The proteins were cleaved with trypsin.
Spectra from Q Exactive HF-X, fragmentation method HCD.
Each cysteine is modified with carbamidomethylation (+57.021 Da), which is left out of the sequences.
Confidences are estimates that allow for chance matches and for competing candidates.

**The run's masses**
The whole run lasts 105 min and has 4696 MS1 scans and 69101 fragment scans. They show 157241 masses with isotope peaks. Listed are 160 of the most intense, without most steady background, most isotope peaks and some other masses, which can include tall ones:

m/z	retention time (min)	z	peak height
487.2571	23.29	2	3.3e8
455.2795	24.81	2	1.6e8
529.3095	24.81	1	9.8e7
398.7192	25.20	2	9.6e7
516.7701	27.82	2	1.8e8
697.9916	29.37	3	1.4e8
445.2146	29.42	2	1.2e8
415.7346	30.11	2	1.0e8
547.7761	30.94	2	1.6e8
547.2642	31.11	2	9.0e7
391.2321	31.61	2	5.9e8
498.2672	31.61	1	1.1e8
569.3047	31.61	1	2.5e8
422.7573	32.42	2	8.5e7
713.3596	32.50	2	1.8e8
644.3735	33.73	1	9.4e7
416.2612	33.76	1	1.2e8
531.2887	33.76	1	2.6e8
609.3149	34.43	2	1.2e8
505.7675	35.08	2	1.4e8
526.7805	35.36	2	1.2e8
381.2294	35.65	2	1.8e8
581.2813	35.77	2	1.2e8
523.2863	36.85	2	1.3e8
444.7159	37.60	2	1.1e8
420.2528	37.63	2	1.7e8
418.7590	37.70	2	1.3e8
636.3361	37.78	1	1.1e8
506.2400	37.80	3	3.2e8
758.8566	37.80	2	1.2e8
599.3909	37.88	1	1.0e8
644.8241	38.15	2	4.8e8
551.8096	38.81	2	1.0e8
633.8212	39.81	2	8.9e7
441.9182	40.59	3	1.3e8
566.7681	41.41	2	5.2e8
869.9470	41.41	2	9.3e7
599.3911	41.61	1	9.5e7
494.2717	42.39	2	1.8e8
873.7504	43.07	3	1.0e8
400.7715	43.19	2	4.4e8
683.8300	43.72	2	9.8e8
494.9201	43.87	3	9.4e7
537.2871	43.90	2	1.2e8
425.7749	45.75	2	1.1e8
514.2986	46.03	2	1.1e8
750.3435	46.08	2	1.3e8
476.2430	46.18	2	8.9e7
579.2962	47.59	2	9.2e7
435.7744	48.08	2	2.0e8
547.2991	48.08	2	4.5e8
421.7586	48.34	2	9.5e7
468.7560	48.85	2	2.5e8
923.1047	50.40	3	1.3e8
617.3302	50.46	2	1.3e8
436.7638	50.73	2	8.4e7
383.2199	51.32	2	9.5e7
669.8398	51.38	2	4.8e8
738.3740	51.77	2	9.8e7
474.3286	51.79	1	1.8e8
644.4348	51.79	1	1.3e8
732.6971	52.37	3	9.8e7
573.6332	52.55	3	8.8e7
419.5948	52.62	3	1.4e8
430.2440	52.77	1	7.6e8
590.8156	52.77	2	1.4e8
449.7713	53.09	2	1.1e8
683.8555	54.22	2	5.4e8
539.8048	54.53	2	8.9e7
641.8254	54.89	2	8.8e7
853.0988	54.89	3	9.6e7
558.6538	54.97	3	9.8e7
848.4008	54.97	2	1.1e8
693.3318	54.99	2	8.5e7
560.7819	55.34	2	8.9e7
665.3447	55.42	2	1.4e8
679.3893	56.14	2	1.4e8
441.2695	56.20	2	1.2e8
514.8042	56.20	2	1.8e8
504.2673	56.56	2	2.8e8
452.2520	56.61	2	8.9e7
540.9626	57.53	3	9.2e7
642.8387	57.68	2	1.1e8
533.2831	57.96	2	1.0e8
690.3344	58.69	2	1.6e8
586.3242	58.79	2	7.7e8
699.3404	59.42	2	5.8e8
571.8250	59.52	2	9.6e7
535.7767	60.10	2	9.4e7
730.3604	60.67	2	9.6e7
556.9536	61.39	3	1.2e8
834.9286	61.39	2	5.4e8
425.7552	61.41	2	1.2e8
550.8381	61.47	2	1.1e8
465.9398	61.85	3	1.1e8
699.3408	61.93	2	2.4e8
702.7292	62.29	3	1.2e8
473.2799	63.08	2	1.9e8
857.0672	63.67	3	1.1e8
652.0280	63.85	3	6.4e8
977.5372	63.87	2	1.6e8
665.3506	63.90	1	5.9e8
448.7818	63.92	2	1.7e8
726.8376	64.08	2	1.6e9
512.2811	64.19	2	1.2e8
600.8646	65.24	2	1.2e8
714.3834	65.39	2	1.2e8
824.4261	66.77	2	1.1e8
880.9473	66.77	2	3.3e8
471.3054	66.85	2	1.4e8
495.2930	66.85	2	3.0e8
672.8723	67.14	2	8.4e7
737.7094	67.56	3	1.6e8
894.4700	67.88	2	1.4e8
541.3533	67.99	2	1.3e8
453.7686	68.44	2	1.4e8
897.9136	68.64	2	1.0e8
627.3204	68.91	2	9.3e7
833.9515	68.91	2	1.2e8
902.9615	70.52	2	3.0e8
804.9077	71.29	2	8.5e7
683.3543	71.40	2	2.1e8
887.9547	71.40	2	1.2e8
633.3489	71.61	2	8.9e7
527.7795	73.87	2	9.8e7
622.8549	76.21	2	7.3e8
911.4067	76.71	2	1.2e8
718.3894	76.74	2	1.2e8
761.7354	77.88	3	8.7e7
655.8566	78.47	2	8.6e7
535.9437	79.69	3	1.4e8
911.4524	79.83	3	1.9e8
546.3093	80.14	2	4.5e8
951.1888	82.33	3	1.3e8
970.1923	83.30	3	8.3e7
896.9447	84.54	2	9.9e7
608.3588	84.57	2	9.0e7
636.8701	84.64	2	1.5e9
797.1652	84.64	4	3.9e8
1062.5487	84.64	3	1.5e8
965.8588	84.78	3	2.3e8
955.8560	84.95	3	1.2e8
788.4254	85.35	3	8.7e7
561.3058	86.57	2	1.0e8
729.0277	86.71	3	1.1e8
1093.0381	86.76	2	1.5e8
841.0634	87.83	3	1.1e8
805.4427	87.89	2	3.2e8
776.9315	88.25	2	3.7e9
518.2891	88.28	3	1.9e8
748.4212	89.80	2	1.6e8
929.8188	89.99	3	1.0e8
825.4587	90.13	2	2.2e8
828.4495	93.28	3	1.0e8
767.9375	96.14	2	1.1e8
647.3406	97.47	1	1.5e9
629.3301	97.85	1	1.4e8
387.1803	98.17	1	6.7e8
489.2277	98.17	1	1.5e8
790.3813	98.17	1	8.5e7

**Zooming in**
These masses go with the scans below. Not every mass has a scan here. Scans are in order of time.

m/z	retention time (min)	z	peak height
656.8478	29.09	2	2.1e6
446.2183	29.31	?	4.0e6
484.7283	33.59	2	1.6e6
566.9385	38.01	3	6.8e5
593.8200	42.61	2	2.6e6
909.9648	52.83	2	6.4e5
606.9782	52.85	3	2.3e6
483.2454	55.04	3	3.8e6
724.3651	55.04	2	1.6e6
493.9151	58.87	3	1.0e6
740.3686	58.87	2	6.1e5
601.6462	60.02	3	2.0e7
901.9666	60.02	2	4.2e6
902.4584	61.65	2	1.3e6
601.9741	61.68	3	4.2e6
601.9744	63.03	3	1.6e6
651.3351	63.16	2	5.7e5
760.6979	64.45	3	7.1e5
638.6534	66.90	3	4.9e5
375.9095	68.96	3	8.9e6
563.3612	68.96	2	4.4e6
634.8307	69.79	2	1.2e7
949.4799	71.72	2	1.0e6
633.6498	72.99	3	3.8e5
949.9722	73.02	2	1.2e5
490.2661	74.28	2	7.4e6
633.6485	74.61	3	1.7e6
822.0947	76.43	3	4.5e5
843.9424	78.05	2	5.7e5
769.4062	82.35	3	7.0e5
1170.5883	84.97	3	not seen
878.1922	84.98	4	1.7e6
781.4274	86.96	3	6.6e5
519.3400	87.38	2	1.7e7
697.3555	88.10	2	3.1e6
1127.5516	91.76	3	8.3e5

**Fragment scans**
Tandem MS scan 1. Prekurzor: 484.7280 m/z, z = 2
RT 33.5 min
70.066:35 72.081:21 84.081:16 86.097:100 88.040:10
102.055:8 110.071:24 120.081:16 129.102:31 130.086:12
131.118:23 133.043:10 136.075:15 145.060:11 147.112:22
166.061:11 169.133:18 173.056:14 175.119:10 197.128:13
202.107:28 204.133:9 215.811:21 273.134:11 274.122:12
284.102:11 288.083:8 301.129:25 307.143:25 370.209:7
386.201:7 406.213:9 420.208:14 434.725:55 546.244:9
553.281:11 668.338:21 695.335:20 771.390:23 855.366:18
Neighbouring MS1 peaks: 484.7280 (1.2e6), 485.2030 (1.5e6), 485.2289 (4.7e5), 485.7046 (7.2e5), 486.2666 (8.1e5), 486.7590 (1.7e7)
Peak assignments: y1 +K = 147.112 | y2 +G = 204.133 | y4 +SE = 420.208 | y6 +FQ = 695.335 | y7 +C = 855.366 | b2 +IC = 274.122 | y1-H2O = 129.102 | y1-NH3 = 130.086 | immonium K-NH3 = 84.081 | immonium L/I = 86.097 | immonium E = 102.055 | immonium F = 120.081 | immonium C(cam) = 133.043
Call: ICFQSEGK
Probability correct: 0.90

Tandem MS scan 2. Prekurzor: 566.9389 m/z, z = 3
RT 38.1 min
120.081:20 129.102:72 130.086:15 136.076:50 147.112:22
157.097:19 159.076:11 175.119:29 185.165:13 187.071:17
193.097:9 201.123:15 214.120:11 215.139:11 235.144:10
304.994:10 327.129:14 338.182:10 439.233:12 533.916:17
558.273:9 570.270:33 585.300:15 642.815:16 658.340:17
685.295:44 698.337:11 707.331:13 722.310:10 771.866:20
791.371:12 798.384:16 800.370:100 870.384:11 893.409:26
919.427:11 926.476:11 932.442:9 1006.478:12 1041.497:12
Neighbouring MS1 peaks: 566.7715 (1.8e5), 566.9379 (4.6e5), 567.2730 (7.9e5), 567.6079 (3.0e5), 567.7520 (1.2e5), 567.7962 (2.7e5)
Peak assignments: y1 +R = 175.119 | y2 +Y = 338.182 | y3 +T = 439.233 | y4 +M = 570.270 | y5 +D = 685.295 | y6 +I = 798.384 | y7 +K = 926.476 | y8 +D = 1041.497 | y9^2 +K = 585.300 | y10^2 +D = 642.815 | y11^2 +E = 707.331 | y12^2 +E = 771.866 | y13^2 +G = 800.370 | y13^3 = 533.916 | b2 +VG = 157.097 | y11-H2O^2 = 698.337 | y13-H2O^2 = 791.371 | a2 = 129.102 | internal GE-CO = 159.076 | internal GE = 187.071 | immonium Y = 136.076
Call: VGEEDKDKIDMTYR
Probability correct: 0.99

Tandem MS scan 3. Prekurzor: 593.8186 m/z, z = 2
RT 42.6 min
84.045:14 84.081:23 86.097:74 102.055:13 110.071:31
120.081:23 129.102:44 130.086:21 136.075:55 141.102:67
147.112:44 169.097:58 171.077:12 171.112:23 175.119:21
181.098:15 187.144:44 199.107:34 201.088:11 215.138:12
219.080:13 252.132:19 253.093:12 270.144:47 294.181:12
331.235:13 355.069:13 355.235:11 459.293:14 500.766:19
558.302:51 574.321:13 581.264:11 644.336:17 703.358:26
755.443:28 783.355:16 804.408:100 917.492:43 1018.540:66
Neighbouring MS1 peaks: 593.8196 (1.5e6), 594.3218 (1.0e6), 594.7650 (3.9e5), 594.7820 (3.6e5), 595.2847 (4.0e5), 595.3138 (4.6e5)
Peak assignments: y1 +K = 147.112 | y3 +AI = 331.235 | y4 +Q = 459.293 | y5 +D = 574.321 | y6 +E = 703.358 | y7 +T = 804.408 | y8 +I = 917.492 | y9 +T = 1018.540 | y10^2 +P = 558.302 | b2 +AP = 169.097 | b3 +T = 270.144 | y1-H2O = 129.102 | y1-NH3 = 130.086 | y9-H2O^2 = 500.766 | b3-H2O = 252.132 | a2 = 141.102 | internal PT-CO = 171.112 | internal PT-H2O = 181.098 | internal TI-CO = 187.144 | internal PT = 199.107 | internal TI = 215.138 | immonium E-H2O = 84.045 | immonium K-NH3 = 84.081 | immonium L/I = 86.097 | immonium E = 102.055
Call: APTITEDQAIK
Probability correct: 0.99

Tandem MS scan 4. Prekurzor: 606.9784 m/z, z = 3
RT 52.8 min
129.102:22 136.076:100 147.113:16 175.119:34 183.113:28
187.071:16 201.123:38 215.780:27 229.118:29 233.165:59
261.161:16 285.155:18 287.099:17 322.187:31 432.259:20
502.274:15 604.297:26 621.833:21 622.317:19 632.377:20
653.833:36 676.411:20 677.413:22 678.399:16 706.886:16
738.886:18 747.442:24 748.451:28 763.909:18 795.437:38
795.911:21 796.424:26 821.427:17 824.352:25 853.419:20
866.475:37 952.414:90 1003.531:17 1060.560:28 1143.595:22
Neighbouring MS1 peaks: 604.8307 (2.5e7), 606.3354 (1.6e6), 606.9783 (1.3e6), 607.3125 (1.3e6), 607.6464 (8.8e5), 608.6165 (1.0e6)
Peak assignments: y1 +R = 175.119 | y4 +TGV = 432.259 | y6 +TV = 632.377 | y7 +Y = 795.437 | y8 +A = 866.475 | y9 +H = 1003.531 | y9^2 = 502.274 | y10 +G = 1060.560 | y11^2 +M[+15.9949] = 604.297 | y12^2 +V = 653.833 | y14^2 +GL = 738.886 | y15^2 +N = 795.911 | y16^2 +D = 853.419 | b2 +LD = 229.118 | y11-CH4SO = 1143.595 | y12-CH4SO^2 = 621.833 | y14-CH4SO^2 = 706.886 | y15-CH4SO^2 = 763.909 | y16-CH4SO^2 = 821.427 | a2 = 201.123 | internal NGL = 285.155 | internal DNG = 287.099 | immonium Y = 136.076
Call: LDNGLVM[+15.9949]GHAYTVTGVR
Probability correct: 0.99

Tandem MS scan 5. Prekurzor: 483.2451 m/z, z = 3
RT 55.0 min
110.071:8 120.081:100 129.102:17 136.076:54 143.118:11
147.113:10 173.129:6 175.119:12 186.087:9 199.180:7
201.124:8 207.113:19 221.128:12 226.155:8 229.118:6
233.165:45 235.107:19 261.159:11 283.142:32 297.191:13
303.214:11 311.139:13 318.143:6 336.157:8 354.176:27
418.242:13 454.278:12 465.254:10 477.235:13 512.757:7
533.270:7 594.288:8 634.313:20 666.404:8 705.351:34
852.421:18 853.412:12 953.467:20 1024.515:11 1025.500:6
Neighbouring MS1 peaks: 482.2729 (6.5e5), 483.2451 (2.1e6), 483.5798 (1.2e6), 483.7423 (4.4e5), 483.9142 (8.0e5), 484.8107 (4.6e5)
Peak assignments: y1 +K = 147.113 | y2 +R = 303.214 | y3 +D = 418.242 | y4 +D = 533.270 | y5 +T = 634.313 | y6 +A = 705.351 | y7 +F = 852.421 | y8 +T = 953.467 | y8^2 = 477.235 | y9 +A = 1024.515 | y9^2 = 512.757 | y10^2 +Y = 594.288 | b2 +IF = 261.159 | y1-H2O = 129.102 | a2 = 233.165 | internal YA-CO = 207.113 | internal YA = 235.107 | internal FY-CO = 283.142 | internal FY = 311.139 | internal YAT-H2O = 318.143 | internal YAT = 336.157 | immonium F = 120.081 | immonium Y = 136.076
Call: IFYATFATDDRK
Probability correct: 0.99

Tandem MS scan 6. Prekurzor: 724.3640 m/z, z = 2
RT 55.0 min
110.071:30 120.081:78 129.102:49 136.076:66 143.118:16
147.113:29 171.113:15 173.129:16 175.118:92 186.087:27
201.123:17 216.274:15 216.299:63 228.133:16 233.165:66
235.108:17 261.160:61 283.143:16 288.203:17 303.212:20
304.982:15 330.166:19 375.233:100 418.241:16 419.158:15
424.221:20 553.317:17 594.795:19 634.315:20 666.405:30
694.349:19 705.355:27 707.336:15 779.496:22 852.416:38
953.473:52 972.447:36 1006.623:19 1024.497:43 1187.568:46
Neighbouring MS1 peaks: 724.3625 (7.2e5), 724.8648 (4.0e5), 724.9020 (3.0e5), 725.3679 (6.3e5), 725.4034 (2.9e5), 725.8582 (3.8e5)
The same neutral mass as scan 5, at another charge and at about the same time. The peaks in common include scan 5's y1, y2, y3, y5, y6, y7, y8 and y9.
Peak assignments: y1 +K = 147.113 | y2 +R = 303.212 | y3 +D = 418.241 | y5 +TD = 634.315 | y6 +A = 705.355 | y7 +F = 852.416 | y8 +T = 953.473 | y9 +A = 1024.497 | y10 +Y = 1187.568 | b2 +IF = 261.160 | b3 +Y = 424.221 | y1-H2O = 129.102 | a2 = 233.165 | internal YA = 235.108 | immonium F = 120.081 | immonium Y = 136.076
Call: IFYATFATDDRK
Probability correct: 0.99

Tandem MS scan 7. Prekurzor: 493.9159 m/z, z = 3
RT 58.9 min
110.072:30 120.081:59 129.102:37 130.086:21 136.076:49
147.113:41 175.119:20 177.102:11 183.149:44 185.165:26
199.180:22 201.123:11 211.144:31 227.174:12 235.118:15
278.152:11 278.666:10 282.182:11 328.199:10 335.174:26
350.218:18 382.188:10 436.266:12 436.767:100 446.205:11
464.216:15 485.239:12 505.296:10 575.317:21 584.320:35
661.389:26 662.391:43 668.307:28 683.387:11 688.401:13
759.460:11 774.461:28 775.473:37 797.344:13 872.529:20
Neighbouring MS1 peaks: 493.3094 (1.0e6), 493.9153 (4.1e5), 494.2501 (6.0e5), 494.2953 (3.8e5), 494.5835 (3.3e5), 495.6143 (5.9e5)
Peak assignments: y1 +K = 147.113 | y2 +M = 278.152 | y3 +G = 335.174 | y4 +E = 464.216 | y6 +GF = 668.307 | y7 +E = 797.344 | b3 +VLH = 350.218 | b5 +YA = 584.320 | b6 +V = 683.387 | y1-H2O = 129.102 | y1-NH3 = 130.086 | y4-H2O = 446.205 | a2 = 185.165 | immonium H = 110.072 | immonium F = 120.081 | immonium Y = 136.076
Call: VLHYAVEGFEGMK
Probability correct: 0.99

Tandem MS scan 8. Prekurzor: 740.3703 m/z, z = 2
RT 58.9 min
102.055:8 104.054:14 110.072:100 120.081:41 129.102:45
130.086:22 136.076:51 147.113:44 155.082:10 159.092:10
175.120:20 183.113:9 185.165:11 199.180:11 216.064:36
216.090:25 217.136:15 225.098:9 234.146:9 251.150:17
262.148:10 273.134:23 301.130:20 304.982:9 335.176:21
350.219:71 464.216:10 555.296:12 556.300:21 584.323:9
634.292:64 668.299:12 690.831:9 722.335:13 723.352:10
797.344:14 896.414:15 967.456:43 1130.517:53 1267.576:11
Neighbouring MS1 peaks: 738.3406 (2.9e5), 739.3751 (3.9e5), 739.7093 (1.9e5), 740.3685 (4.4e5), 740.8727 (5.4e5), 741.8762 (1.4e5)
Same neutral mass as scan 7, in a different charge state and at about the same time. Shared peaks include scan 7's b3, b5, y1, y3, y4, y6 and y7.
Peak assignments: y1 +K = 147.113 | y3 +GM = 335.176 | y4 +E = 464.216 | y6 +GF = 668.299 | y7 +E = 797.344 | y8 +V = 896.414 | y9 +A = 967.456 | y10 +Y = 1130.517 | y11 +H = 1267.576 | y11^2 = 634.292 | y12^2 +L = 690.831 | b3 +VLH = 350.219 | b5 +YA = 584.323 | y1-H2O = 129.102 | y1-NH3 = 130.086 | a2 = 185.165 | internal LH = 251.150 | internal HY-CO = 273.134 | internal HY = 301.130 | immonium E = 102.055 | immonium M = 104.054 | immonium H = 110.072 | immonium F = 120.081 | immonium Y = 136.076
Call: VLHYAVEGFEGMK
Probability correct: 0.99

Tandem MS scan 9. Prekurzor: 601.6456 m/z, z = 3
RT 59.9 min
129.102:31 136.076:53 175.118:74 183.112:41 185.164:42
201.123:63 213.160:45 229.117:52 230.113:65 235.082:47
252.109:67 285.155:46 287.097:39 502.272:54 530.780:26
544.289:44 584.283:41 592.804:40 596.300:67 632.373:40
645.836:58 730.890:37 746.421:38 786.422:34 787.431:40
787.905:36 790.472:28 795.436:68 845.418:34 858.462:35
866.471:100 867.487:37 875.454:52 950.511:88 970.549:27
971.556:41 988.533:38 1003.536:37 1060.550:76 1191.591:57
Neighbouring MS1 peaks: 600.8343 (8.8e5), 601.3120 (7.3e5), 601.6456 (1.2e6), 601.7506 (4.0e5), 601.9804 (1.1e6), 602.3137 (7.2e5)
Relative to scan 4, the neutral mass is about 16.00 Da lighter. Recurring here: that scan's b2, y1, y6, y7, y8, y9, y9^2 and y10. Shifted by that mass, divided by the ion's charge: that scan's y11^2 to 596.300, y12^2 to 645.836, y14^2 to 730.890, y15^2 to 787.905, y16^2 to 845.418.
Peak assignments: y1 +R = 175.118 | y6 = 632.373 | y7 +Y = 795.436 | y8 +A = 866.471 | y9 +H = 1003.536 | y9^2 = 502.272 | y10 +G = 1060.550 | y10^2 = 530.780 | y11 +M = 1191.591 | y11^2 = 596.300 | y12^2 +V = 645.836 | y14^2 +GL = 730.890 | y15^2 +N = 787.905 | y16^2 +D = 845.418 | b2 +LD = 229.117 | a2 = 201.123 | internal LV-CO = 185.164 | internal LV = 213.160 | internal NGL = 285.155 | internal DNG = 287.097 | immonium Y = 136.076
Call: LDNGLVMGHAYTVTGVR
Probability correct: 0.99

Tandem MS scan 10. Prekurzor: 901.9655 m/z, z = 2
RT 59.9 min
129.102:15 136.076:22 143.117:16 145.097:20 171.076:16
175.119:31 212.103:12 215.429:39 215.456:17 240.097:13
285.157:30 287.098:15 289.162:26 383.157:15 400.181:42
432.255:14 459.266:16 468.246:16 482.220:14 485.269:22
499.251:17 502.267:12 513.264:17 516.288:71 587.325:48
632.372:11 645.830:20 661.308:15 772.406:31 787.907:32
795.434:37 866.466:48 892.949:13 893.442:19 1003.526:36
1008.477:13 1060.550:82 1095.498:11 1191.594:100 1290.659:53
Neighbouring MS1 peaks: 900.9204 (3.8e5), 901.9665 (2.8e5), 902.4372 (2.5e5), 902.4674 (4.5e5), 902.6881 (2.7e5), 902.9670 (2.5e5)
The same neutral mass as scan 9, in a different charge state and at about the same time. Recurring here: scan 9's y7, y8, y9, y9^2, y10, y11, y12^2 and y15^2.
Peak assignments: y1 +R = 175.119 | y4 +TGV = 432.255 | y6 +TV = 632.372 | y7 +Y = 795.434 | y8 +A = 866.466 | y9 +H = 1003.526 | y9^2 = 502.267 | y10 +G = 1060.550 | y11 +M = 1191.594 | y12 +V = 1290.659 | y12^2 = 645.830 | y15^2 +NGL = 787.907 | b4 = 400.181 | b5 +L = 513.264 | b4-NH3 = 383.157 | a5 = 485.269 | p-H2O^2 = 892.949 | p-NH3^2 = 893.442 | internal NGL = 285.157 | internal DNG = 287.098 | immonium Y = 136.076
Call: LDNGLVMGHAYTVTGVR
Probability correct: 0.99

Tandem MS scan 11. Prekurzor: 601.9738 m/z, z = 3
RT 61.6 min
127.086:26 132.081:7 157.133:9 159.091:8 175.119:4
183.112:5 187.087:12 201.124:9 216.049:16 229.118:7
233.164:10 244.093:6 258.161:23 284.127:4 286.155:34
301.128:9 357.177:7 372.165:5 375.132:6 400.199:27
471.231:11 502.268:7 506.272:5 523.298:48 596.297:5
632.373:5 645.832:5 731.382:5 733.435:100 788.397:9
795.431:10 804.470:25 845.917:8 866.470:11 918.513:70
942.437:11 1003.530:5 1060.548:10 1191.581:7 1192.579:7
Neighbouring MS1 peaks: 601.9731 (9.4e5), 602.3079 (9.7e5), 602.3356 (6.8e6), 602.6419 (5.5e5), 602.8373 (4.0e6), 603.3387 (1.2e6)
Against scan 10, the neutral mass is about 0.98 Da heavier. The peaks in common include that scan's y6, y7, y8, y9, y9^2, y10, y11 and y12^2. Shifted by that mass, divided by the ion's charge: that scan's y15^2 to 788.397.
Peak assignments: y1 +R = 175.119 | y6 = 632.373 | y7 +Y = 795.431 | y8 +A = 866.470 | y9 +H = 1003.530 | y9^2 = 502.268 | y10 +G = 1060.548 | y11 +M = 1191.581 | y11^2 = 596.297 | y12^2 +V = 645.832 | y15^2 +N[+0.9840]GL = 788.397 | y16^2 +D = 845.917 | b2 +LD = 229.118 | a2 = 201.124 | y11 M+1 = 1192.579
Call: LDN[+0.9840]GLVMGHAYTVTGVR
Probability correct: 0.90

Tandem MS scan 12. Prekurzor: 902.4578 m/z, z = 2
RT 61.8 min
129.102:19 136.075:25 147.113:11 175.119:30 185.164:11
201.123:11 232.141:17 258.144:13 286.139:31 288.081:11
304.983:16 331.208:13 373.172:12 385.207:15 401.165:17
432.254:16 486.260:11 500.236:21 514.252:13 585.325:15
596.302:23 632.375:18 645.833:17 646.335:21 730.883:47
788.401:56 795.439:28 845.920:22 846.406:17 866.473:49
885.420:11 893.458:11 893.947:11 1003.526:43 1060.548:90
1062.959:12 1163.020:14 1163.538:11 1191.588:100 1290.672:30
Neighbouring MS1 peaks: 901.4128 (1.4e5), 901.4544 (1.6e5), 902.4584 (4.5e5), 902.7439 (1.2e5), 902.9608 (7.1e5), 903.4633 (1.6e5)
The same neutral mass as scan 11, in a different charge state and at about the same time. Recurring here: that scan's y8, y9, y10, y11, y11^2, y12^2, y15^2 and y16^2.
Peak assignments: y1 +R = 175.119 | y3 +GV = 331.208 | y4 +T = 432.254 | y6 +TV = 632.375 | y7 +Y = 795.439 | y8 +A = 866.473 | y9 +H = 1003.526 | y10 +G = 1060.548 | y11 +M = 1191.588 | y11^2 = 596.302 | y12 +V = 1290.672 | y12^2 = 645.833 | y14^2 +GL = 730.883 | y15^2 +N[+0.9840] = 788.401 | y16^2 +D = 845.920 | b4 = 401.165 | b5 +L = 514.252 | a2 = 201.123 | a4 = 373.172 | a5 = 486.260 | p-H2O^2 = 893.458 | p-NH3^2 = 893.947 | internal VTG = 258.144 | internal N[+0.9840]GL = 286.139 | internal DN[+0.9840]G = 288.081 | internal N[+0.9840]GLV = 385.207 | immonium Y = 136.075 | y12^2 M+1 = 646.335
Call: LDN[+0.9840]GLVMGHAYTVTGVR
Probability correct: 0.98

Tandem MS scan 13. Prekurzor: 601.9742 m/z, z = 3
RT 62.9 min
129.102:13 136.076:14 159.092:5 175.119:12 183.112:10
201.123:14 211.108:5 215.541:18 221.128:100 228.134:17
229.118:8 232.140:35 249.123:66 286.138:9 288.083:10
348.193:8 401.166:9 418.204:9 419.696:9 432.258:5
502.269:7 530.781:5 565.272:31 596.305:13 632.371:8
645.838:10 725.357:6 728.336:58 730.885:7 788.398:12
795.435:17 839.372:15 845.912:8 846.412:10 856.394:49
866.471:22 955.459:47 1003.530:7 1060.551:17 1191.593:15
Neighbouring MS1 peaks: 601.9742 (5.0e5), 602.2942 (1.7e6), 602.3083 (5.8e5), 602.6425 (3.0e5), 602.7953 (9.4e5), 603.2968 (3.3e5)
The same neutral mass as scan 12, in a different charge state. Recurring here: scan 12's y9, y10, y11, y11^2, y12^2, y14^2, y15^2 and y16^2.
Peak assignments: y1 +R = 175.119 | y4 +TGV = 432.258 | y6 +TV = 632.371 | y7 +Y = 795.435 | y8 +A = 866.471 | y9 +H = 1003.530 | y9^2 = 502.269 | y10 +G = 1060.551 | y10^2 = 530.781 | y11 +M = 1191.593 | y11^2 = 596.305 | y12^2 +V = 645.838 | y14^2 +GL = 730.885 | y15^2 +N[+0.9840] = 788.398 | y16^2 +D = 845.912 | b2 +LD = 229.118 | b4 +N[+0.9840]G = 401.166 | b2-H2O = 211.108 | a2 = 201.123 | internal N[+0.9840]GL = 286.138 | internal DN[+0.9840]G = 288.083 | immonium Y = 136.076 | y16^2 M+1 = 846.412
Call: LDN[+0.9840]GLVMGHAYTVTGVR
Probability correct: 0.98

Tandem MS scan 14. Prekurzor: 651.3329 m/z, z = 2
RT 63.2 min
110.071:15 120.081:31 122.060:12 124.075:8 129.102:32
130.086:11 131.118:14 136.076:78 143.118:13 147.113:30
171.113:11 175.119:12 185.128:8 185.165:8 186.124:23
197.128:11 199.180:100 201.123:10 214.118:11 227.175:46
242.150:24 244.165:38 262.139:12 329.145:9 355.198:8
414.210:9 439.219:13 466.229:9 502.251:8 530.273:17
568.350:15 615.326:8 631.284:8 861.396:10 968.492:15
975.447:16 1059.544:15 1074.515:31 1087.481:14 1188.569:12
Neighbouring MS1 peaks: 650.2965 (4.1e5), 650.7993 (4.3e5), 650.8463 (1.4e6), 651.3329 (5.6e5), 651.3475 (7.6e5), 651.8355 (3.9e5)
Peak assignments: y1 +K = 147.113 | y3 +YE = 439.219 | y8 = 968.492 | y10 +GY = 1188.569 | b2 +LG = 171.113 | y1-H2O = 129.102 | y1-NH3 = 130.086 | a2 = 143.118 | immonium Y = 136.076
Call: LGYSDLTIYEK
Probability correct: 0.99

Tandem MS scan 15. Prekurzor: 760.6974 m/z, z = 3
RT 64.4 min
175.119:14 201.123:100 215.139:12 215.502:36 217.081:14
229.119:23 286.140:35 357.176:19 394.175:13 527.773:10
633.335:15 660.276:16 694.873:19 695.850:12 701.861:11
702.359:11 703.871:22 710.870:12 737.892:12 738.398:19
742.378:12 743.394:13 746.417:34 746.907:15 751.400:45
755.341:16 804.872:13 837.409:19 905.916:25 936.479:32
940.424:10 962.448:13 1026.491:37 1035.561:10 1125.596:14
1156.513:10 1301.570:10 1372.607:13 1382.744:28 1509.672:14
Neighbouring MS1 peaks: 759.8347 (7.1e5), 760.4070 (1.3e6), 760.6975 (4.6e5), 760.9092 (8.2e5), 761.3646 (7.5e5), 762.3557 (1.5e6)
Peak assignments: y3 +CSK = 394.175 | y5 +HE = 660.276 | y11 = 1301.570 | y12 +A = 1372.607 | y13 +H = 1509.672 | y13^2 = 755.341 | y14^2 +V = 804.872 | y16^2 +AM = 905.916 | y17^2 +L = 962.448 | y19^2 +GA = 1026.491 | b2 +DI = 229.119 | b3 +G = 286.140 | b4 +A = 357.176 | a2 = 201.123
Call: DIGALAMVHAENGDLIHECSK
Probability correct: 0.99

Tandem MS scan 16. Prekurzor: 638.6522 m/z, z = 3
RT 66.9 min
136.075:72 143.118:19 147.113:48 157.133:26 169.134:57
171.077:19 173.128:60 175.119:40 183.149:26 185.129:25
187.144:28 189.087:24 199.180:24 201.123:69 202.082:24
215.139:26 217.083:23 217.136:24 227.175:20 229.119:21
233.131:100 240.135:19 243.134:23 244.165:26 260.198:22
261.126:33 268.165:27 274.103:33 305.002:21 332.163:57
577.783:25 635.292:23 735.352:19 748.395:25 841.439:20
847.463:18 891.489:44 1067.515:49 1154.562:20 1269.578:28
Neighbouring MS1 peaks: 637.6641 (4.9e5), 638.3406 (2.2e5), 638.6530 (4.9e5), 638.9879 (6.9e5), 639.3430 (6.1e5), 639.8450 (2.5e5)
Peak assignments: y1 +K = 147.113 | y2 +I = 260.198 | y7 = 841.439 | y9 +PE = 1067.515 | y10 +S = 1154.562 | y10^2 = 577.783 | y11 +D = 1269.578 | y11^2 = 635.292 | y13^2 +SI = 735.352 | b2 +M[+15.9949]I = 261.126 | b3 +A = 332.163 | b3-CH4SO = 268.165 | a2 = 233.131
Call: M[+15.9949]IALSIDSPESHNGWIK
Probability correct: 0.99

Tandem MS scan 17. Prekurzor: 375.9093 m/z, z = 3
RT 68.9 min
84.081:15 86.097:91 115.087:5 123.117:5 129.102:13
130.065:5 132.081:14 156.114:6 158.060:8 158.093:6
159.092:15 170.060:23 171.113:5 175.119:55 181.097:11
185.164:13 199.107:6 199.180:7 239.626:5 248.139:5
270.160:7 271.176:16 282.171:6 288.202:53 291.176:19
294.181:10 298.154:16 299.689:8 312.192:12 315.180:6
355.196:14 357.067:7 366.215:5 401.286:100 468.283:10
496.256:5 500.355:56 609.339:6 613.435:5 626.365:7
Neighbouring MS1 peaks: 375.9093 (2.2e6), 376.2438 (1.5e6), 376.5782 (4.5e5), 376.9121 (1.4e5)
Peak assignments: y1 +R = 175.119 | y2 +L = 288.202 | y3 +I = 401.286 | y4 +V = 500.355 | y5 +L = 613.435 | b2 +WK = 315.180 | b2^2 = 158.093 | b5 +PTL = 626.365 | y2-NH3 = 271.176 | b2-NH3 = 298.154 | b4-NH3 = 496.256 | b4-H2O^2 = 248.139 | b5-NH3 = 609.339 | internal PT-CO = 171.113 | internal PT-H2O = 181.097 | internal PT = 199.107 | internal PTL-H2O = 294.181 | internal PTL = 312.192 | immonium K-NH3 = 84.081 | immonium L/I = 86.097 | immonium W = 159.092
Call: WKPTLVILR
Probability correct: 0.99

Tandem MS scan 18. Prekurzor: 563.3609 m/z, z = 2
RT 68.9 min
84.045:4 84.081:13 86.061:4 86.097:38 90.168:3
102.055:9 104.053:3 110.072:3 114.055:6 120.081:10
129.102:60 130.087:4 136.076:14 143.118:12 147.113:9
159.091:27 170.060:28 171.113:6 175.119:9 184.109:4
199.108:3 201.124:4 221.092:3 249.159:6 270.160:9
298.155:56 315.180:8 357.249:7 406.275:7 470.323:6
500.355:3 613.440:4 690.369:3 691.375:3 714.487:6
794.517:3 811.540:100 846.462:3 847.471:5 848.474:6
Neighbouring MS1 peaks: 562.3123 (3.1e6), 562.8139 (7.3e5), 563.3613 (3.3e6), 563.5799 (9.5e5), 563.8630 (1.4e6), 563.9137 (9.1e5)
The same neutral mass as scan 17, at another charge and at about the same time. Recurring here: that scan's b2, y1, y4 and y5.
Peak assignments: y1 +R = 175.119 | y4 +VIL = 500.355 | y5 +L = 613.440 | y6 +T = 714.487 | y7 +P = 811.540 | y7^2 = 406.275 | y8^2 +K = 470.323 | b2 +WK = 315.180 | y7-NH3 = 794.517 | b2-NH3 = 298.155 | internal PT-CO = 171.113 | internal PT = 199.108 | immonium K-NH3 = 84.081 | immonium L/I = 86.097 | immonium W = 159.091
Call: WKPTLVILR
Probability correct: 0.99

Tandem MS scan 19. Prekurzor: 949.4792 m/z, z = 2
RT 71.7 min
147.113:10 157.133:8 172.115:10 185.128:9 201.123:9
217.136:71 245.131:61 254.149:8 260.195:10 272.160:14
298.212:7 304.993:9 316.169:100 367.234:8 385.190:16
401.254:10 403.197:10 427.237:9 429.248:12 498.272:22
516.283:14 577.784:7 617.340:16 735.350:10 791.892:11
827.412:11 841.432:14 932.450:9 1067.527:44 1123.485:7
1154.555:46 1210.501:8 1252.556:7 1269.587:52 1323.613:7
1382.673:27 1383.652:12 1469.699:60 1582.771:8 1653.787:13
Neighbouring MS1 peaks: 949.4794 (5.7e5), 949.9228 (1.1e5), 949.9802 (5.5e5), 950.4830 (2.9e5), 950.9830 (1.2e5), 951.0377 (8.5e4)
Against scan 16, the neutral mass is about 15.99 Da lighter. Recurring here: scan 16's y1, y2, y7, y9, y10, y10^2, y11 and y13^2. Shifted by that mass: that scan's b2 to 245.131, b3 to 316.169.
Peak assignments: y1 +K = 147.113 | y2 +I = 260.195 | y5 +NGW = 617.340 | y7 +SH = 841.432 | y9 +PE = 1067.527 | y10 +S = 1154.555 | y10^2 = 577.784 | y11 +D = 1269.587 | y12 +I = 1382.673 | y13 +S = 1469.699 | y13^2 = 735.350 | y14 +L = 1582.771 | y14^2 = 791.892 | y15^2 +A = 827.412 | b2 +MI = 245.131 | b3 +A = 316.169 | b4 +L = 429.248 | b5 +S = 516.283 | y11-NH3 = 1252.556 | b5-H2O = 498.272 | a2 = 217.136 | a4 = 401.254 | internal IA-CO = 157.133 | internal IA = 185.128 | internal LS = 201.123 | internal ALS-H2O = 254.149 | internal ALS = 272.160 | internal IAL = 298.212
Call: MIALSIDSPESHNGWIK
Probability correct: 0.99

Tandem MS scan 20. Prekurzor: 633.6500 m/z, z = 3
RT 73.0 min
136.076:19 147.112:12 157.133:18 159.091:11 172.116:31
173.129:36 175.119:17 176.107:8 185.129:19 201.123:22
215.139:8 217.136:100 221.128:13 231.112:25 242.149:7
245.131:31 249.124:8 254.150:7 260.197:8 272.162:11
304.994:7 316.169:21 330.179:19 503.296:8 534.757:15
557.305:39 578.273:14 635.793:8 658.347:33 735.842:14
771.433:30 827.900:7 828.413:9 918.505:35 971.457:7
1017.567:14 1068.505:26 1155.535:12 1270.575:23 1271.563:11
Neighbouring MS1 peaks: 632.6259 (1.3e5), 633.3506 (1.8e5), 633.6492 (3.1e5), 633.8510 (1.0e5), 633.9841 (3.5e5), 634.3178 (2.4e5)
Against scan 19, the neutral mass is about 0.98 Da heavier. The peaks in common include scan 19's b2, b3, y1 and y2. Shifted by that mass, divided by the ion's charge: that scan's y9 to 1068.505, y10 to 1155.535, y10^2 to 578.273, y11 to 1270.575, y13^2 to 735.842.
Peak assignments: y1 +K = 147.112 | y2 +I = 260.197 | y4 +GW = 503.296 | y8 = 971.457 | y9 +P = 1068.505 | y9^2 = 534.757 | y10 +S = 1155.535 | y10^2 = 578.273 | y11 +D = 1270.575 | y11^2 = 635.793 | y13^2 +SI = 735.842 | y15^2 +AL = 827.900 | b2 +MI = 245.131 | b3 +A = 316.169 | a2 = 217.136 | internal IA-CO = 157.133 | internal LS-CO = 173.129 | internal IA = 185.129 | internal LS = 201.123 | internal ALS-H2O = 254.150 | internal ALS = 272.162 | immonium W = 159.091
Call: MIALSIDSPESHN[+0.9840]GWIK
Probability correct: 0.95

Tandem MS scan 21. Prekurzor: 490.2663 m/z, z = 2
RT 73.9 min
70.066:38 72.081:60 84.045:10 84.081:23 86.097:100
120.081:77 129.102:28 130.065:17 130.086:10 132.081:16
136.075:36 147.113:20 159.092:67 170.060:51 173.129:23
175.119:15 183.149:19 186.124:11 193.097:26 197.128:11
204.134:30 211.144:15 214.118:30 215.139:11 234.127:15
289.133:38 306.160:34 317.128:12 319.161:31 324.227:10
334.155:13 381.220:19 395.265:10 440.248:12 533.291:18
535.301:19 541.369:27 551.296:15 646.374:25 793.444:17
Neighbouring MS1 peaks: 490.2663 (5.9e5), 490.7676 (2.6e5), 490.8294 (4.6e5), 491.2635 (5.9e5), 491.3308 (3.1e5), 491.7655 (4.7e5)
Peak assignments: y1 +K = 147.113 | y2 +G = 204.134 | y3 +N[+0.9840] = 319.161 | y5 +TI = 533.291 | y6 +I = 646.374 | y7 +F = 793.444 | b2 +WF = 334.155 | y1-H2O = 129.102 | y1-NH3 = 130.086 | y2-H2O = 186.124 | a2 = 306.160 | internal IT-H2O = 197.128 | internal IT = 215.139 | immonium K-NH3 = 84.081 | immonium L/I = 86.097 | immonium F = 120.081 | immonium W = 159.092
Call: WFITIN[+0.9840]GK
Probability correct: 0.99

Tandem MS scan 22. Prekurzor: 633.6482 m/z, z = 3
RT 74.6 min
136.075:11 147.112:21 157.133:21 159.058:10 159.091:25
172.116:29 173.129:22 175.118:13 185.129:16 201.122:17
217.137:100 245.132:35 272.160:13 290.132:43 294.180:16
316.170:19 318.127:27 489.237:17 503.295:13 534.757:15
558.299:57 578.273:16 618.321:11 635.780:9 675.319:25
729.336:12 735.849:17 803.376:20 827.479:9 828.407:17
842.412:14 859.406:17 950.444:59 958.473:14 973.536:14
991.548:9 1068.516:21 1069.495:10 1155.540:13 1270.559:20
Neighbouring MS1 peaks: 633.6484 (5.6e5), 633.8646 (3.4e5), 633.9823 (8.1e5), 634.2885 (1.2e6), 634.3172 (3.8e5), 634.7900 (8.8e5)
The same precursor as scan 20, but 2 min later. Recurring here: that scan's y4, y9, y9^2, y10, y10^2, y11, y11^2 and y13^2.
Peak assignments: y1 +K = 147.112 | y4 +GWI = 503.295 | y5 +N[+0.9840] = 618.321 | y7 +SH = 842.412 | y9 +PE = 1068.516 | y9^2 = 534.757 | y10 +S = 1155.540 | y10^2 = 578.273 | y11 +D = 1270.559 | y11^2 = 635.780 | y13^2 +SI = 735.849 | b2 +MI = 245.132 | b3 +A = 316.170 | a2 = 217.137 | internal IA-CO = 157.133 | internal LS-CO = 173.129 | internal IA = 185.129 | internal LS = 201.122 | internal ALS = 272.160 | immonium W = 159.091
Call: MIALSIDSPESHN[+0.9840]GWIK
Probability correct: 0.98

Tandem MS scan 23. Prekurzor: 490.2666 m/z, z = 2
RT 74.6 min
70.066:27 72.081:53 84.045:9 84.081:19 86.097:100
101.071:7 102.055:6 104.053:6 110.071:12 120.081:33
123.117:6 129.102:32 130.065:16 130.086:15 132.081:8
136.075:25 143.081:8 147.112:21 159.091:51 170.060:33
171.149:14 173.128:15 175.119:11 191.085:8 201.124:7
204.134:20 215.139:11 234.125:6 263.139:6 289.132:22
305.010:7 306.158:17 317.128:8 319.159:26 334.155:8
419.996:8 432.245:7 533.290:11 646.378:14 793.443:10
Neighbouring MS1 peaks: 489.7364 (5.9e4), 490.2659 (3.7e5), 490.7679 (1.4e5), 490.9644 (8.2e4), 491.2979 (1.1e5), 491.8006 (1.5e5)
The same precursor as scan 21. Recurring here: that scan's b2, y1, y2, y3, y5, y6 and y7.
Peak assignments: y1 +K = 147.112 | y2 +G = 204.134 | y3 +N[+0.9840] = 319.159 | y4 +I = 432.245 | y5 +T = 533.290 | y6 +I = 646.378 | y7 +F = 793.443 | b2 +WF = 334.155 | y1-H2O = 129.102 | y1-NH3 = 130.086 | a2 = 306.158 | internal IT = 215.139 | immonium K-NH3 = 84.081 | immonium L/I = 86.097 | immonium F = 120.081 | immonium W = 159.091
Call: WFITIN[+0.9840]GK
Probability correct: 0.99

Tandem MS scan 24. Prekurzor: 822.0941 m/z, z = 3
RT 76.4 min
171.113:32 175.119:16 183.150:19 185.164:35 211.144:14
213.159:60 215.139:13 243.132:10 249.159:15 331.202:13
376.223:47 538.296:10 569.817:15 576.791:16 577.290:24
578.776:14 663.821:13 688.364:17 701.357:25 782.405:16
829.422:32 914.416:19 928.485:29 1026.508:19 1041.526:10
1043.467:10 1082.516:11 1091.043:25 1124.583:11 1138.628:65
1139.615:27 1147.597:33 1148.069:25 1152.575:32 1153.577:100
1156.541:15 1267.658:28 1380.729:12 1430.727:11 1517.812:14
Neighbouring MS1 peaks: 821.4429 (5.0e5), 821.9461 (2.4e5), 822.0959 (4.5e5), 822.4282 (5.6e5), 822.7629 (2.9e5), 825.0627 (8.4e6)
Peak assignments: y1 +R = 175.119 | y4 +SYL = 538.296 | y5 +Y = 701.357 | y6 +Q = 829.422 | y7 +V = 928.485 | y9 +PL = 1138.628 | y9^2 = 569.817 | y10 +E = 1267.658 | y11 +L = 1380.729 | y12 +H = 1517.812 | y16^2 = 1026.508 | y17^2 +E = 1091.043 | y18^2 +L = 1147.597 | b2 +AV = 171.113 | b11^2 = 663.821 | y17-NH3^2 = 1082.516 | internal PLVQYS = 688.364
Call: AVLEYYHAHLEPLVQYSYLR
Probability correct: 0.99

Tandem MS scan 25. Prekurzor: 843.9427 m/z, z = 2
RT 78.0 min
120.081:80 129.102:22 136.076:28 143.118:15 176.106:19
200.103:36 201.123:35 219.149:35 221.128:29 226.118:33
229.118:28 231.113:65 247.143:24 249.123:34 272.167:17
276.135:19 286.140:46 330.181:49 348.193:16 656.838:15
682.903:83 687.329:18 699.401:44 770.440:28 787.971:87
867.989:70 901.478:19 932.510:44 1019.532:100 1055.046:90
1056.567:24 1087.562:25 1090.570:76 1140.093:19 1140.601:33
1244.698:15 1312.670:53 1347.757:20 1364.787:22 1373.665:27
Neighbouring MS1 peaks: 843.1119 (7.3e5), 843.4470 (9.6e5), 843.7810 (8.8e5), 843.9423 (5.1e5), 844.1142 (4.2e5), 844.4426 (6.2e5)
Peak assignments: y6 = 699.401 | y7 +A = 770.440 | y8 +M = 901.478 | y9 +W = 1087.562 | y11 +PQ = 1312.670 | y11^2 = 656.838 | b2 +VF = 247.143 | y1-H2O = 129.102 | a2 = 219.149 | immonium F = 120.081
Call: VFQPQWMAPEVLNK
Probability correct: 0.90

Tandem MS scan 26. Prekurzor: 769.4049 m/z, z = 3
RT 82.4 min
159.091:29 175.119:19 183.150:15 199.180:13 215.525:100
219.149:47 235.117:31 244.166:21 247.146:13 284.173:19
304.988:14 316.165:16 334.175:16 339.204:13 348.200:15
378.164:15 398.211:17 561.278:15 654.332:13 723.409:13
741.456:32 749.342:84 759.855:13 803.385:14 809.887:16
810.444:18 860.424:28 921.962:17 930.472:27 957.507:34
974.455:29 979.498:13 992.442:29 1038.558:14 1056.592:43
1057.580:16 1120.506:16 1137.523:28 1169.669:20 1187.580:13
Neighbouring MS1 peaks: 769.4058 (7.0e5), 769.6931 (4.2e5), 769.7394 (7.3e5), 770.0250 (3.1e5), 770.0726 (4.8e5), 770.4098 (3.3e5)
Peak assignments: y2 +HK = 284.173 | y3 +N = 398.211 | y4 +Y = 561.278 | y7 +GEI = 860.424 | y8 +N = 974.455 | y9 +Y = 1137.523 | y15^2 = 930.472 | b2 +VF = 247.146 | b3 +S = 334.175 | b8 = 957.507 | b9 +V = 1056.592 | b10 +I = 1169.669 | y9-NH3 = 1120.506 | y15-NH3^2 = 921.962 | b3-H2O = 316.165 | b9-H2O = 1038.558 | a2 = 219.149 | internal PH = 235.117 | internal LPH = 348.200
Call: VFSLPHLYVIYNGEIYNHK
Probability correct: 0.99

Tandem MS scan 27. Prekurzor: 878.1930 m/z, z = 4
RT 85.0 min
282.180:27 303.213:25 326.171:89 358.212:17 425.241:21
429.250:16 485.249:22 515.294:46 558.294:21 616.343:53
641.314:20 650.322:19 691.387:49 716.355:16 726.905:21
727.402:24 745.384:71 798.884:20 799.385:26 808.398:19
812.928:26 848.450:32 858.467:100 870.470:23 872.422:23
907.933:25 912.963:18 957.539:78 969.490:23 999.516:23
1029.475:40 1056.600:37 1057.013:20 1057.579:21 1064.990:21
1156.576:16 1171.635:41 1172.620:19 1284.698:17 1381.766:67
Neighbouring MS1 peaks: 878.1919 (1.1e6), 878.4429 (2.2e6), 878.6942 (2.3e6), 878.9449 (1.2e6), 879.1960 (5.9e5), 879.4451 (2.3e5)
Peak assignments: y2 +RK = 303.213 | y4 +PD = 515.294 | y5 +T = 616.343 | y6 +E = 745.384 | y7 +I = 858.467 | y8 +V = 957.539 | y9 +V = 1056.600 | y10 +D = 1171.635 | y11 +L = 1284.698 | y12 +P = 1381.766 | y12^2 = 691.387 | y13^2 +A = 726.905 | y15^2 +GD = 812.928 | y16^2 +A = 848.450 | y17^2 +E = 912.963 | y22^2 = 1156.576 | b3 +APL = 282.180 | b4 +F = 429.250 | b5 +E = 558.294 | b7 +SA = 716.355 | b12^2 = 650.322 | b17^2 = 907.933 | b20^2 +AGD = 1029.475 | b21^2 +A = 1064.990 | b12-H2O^2 = 641.314 | b15-H2O^2 = 798.884 | internal PLD = 326.171 | internal PLF = 358.212 | internal PLDV = 425.241 | internal HFTV = 485.249 | y13^2 M+1 = 727.402 | b15-H2O^2 M+1 = 799.385
Call: APLFESAPTHFTVDTAEAGDAPLDVVIETPDRK
Probability correct: 0.99

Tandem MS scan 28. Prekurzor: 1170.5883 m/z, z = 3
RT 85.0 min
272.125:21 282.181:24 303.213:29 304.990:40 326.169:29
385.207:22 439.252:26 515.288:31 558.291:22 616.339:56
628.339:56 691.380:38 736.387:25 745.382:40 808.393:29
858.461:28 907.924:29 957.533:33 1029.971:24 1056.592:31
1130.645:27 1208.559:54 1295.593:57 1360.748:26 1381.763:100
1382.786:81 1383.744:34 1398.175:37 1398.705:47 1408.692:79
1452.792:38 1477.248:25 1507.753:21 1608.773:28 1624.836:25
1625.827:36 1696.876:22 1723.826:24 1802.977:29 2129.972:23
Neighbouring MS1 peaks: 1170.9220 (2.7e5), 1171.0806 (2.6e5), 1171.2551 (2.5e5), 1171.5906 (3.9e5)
Same neutral mass as scan 27, in a different charge state and at about the same time. The peaks in common include that scan's y4, y5, y6, y7, y8, y9, y12 and y12^2.
Peak assignments: y2 +RK = 303.213 | y4 +PD = 515.288 | y5 +T = 616.339 | y6 +E = 745.382 | y7 +I = 858.461 | y8 +V = 957.533 | y9 +V = 1056.592 | y12 +PLD = 1381.763 | y12^2 = 691.380 | y13 +A = 1452.792 | y15 +GD = 1624.836 | b3 +APL = 282.181 | b5 +FE = 558.291 | b13 = 1398.705 | b17^2 = 907.924 | internal AEA = 272.125 | internal PLD = 326.169 | y15 M+1 = 1625.827
Call: APLFESAPTHFTVDTAEAGDAPLDVVIETPDRK
Probability correct: 0.90

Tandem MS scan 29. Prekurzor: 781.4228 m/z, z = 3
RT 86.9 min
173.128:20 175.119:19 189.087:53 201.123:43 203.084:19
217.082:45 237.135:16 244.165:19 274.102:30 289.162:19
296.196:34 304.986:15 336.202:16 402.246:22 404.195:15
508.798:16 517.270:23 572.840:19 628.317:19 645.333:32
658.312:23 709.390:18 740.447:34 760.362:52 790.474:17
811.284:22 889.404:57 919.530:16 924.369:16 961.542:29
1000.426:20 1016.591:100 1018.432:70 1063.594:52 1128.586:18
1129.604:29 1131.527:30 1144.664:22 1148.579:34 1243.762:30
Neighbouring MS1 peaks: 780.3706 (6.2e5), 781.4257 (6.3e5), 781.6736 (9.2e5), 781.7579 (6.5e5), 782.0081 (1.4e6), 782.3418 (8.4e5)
Peak assignments: nothing assigned
Call: unassigned

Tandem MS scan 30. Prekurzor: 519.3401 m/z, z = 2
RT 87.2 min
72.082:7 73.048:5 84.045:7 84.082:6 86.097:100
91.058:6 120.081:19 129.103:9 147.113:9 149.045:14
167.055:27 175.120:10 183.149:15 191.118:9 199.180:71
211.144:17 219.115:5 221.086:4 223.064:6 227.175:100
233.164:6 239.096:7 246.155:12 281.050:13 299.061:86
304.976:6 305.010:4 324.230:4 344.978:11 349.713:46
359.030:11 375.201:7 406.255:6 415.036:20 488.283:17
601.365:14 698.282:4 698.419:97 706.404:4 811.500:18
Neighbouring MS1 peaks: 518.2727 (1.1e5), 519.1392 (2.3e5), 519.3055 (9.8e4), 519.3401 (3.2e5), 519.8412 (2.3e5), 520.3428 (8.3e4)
Peak assignments: y1 +R = 175.120 | y2 +A = 246.155 | y3 +E = 375.201 | y4 +L = 488.283 | y5 +L = 601.365 | y6 +P = 698.419 | y6^2 = 349.713 | y7 +L = 811.500 | y7^2 = 406.255 | b2 +LL = 227.175 | a2 = 199.180 | internal LP-CO = 183.149 | internal LP = 211.144 | internal LLP = 324.230 | immonium E-H2O = 84.045 | immonium L/I = 86.097
Call: LLLPLLEAR
Probability correct: 0.99

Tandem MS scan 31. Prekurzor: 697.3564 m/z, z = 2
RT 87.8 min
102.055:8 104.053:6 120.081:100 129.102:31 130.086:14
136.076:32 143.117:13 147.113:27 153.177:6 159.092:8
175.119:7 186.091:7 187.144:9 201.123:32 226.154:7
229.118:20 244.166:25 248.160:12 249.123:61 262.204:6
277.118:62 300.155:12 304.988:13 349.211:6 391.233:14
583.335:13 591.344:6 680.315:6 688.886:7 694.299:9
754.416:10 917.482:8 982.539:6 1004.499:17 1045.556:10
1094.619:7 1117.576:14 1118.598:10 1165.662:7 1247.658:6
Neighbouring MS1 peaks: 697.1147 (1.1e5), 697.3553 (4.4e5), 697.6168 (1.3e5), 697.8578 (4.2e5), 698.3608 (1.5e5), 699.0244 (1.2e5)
Peak assignments: y1 +K = 147.113 | y2 +P = 244.166 | y3 +F = 391.233 | y5 +SL = 591.344 | y6 +Y = 754.416 | y7 +Y = 917.482 | y8 +S = 1004.499 | y9 +L = 1117.576 | b2 +FE = 277.118 | y1-H2O = 129.102 | y1-NH3 = 130.086 | y2-H2O = 226.154 | a2 = 249.123 | internal LS = 201.123 | immonium E = 102.055 | immonium F = 120.081 | immonium Y = 136.076
Call: FELSYYSLFPK
Probability correct: 0.99

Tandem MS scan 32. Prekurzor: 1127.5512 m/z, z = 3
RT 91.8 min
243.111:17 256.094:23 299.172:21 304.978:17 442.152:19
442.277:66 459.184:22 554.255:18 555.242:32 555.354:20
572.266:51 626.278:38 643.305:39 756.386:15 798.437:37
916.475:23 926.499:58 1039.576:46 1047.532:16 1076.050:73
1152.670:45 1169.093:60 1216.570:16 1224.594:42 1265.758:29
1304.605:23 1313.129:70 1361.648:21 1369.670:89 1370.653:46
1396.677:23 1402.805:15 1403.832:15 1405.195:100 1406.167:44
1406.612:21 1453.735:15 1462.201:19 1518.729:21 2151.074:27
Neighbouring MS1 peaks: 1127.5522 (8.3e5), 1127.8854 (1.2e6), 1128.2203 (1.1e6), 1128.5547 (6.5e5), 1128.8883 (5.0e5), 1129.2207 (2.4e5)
Peak assignments: y4 = 442.277 | y5 +L = 555.354 | y7 +NE = 798.437 | y8 +Q = 926.499 | y9 +L = 1039.576 | y10 +L = 1152.670 | y11 +L = 1265.758 | y12 +H = 1402.805 | y16^2 = 916.475 | y18^2 +FD = 1047.532 | y19 +G = 2151.074 | y19^2 = 1076.050 | y20^2 +W = 1169.093 | y22^2 +CQ = 1313.129 | y23^2 +L = 1369.670 | y24^2 +A = 1405.195 | b5 = 459.184 | b6 +L = 572.266 | b7 +A = 643.305 | b8 +L = 756.386 | b27^2 = 1518.729 | y21-NH3^2 = 1224.594 | y22-NH3^2 = 1304.605 | y24-NH3^2 = 1396.677 | b3-H2O = 256.094 | b5-NH3 = 442.152 | b6-H2O = 554.255 | b6-NH3 = 555.242 | b7-NH3 = 626.278 | internal ANL = 299.172
Call: DTGANLALCQWGFDDEANHLLLQNELPAVR
Probability correct: 0.99

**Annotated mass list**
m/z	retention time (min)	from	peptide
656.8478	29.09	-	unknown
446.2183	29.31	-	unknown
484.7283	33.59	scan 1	ICFQSEGK
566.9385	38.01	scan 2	VGEEDKDKIDMTYR
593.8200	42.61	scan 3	APTITEDQAIK
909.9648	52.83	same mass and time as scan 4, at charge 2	LDNGLVM[+15.9949]GHAYTVTGVR
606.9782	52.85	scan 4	LDNGLVM[+15.9949]GHAYTVTGVR
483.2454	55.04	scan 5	IFYATFATDDRK
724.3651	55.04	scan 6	IFYATFATDDRK
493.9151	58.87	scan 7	VLHYAVEGFEGMK
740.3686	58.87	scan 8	VLHYAVEGFEGMK
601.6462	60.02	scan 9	LDNGLVMGHAYTVTGVR
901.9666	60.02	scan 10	LDNGLVMGHAYTVTGVR
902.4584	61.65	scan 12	LDN[+0.9840]GLVMGHAYTVTGVR
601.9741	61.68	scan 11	LDN[+0.9840]GLVMGHAYTVTGVR
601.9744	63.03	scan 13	LDN[+0.9840]GLVMGHAYTVTGVR
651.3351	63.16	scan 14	LGYSDLTIYEK
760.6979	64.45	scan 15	DIGALAMVHAENGDLIHECSK
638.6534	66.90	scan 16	M[+15.9949]IALSIDSPESHNGWIK
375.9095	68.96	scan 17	WKPTLVILR
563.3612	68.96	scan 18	WKPTLVILR
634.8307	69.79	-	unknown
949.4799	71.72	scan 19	MIALSIDSPESHNGWIK
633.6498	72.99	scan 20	MIALSIDSPESHN[+0.9840]GWIK
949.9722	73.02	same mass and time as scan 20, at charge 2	MIALSIDSPESHN[+0.9840]GWIK
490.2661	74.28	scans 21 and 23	WFITIN[+0.9840]GK
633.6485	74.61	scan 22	MIALSIDSPESHN[+0.9840]GWIK
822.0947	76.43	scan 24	AVLEYYHAHLEPLVQYSYLR
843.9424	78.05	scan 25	VFQPQWMAPEVLNK
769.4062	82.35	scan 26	VFSLPHLYVIYNGEIYNHK
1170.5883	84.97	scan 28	APLFESAPTHFTVDTAEAGDAPLDVVIETPDRK
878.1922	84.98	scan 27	APLFESAPTHFTVDTAEAGDAPLDVVIETPDRK
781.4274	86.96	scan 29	unknown
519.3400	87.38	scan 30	LLLPLLEAR
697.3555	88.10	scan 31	FELSYYSLFPK
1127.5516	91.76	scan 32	DTGANLALCQWGFDDEANHLLLQNELPAVR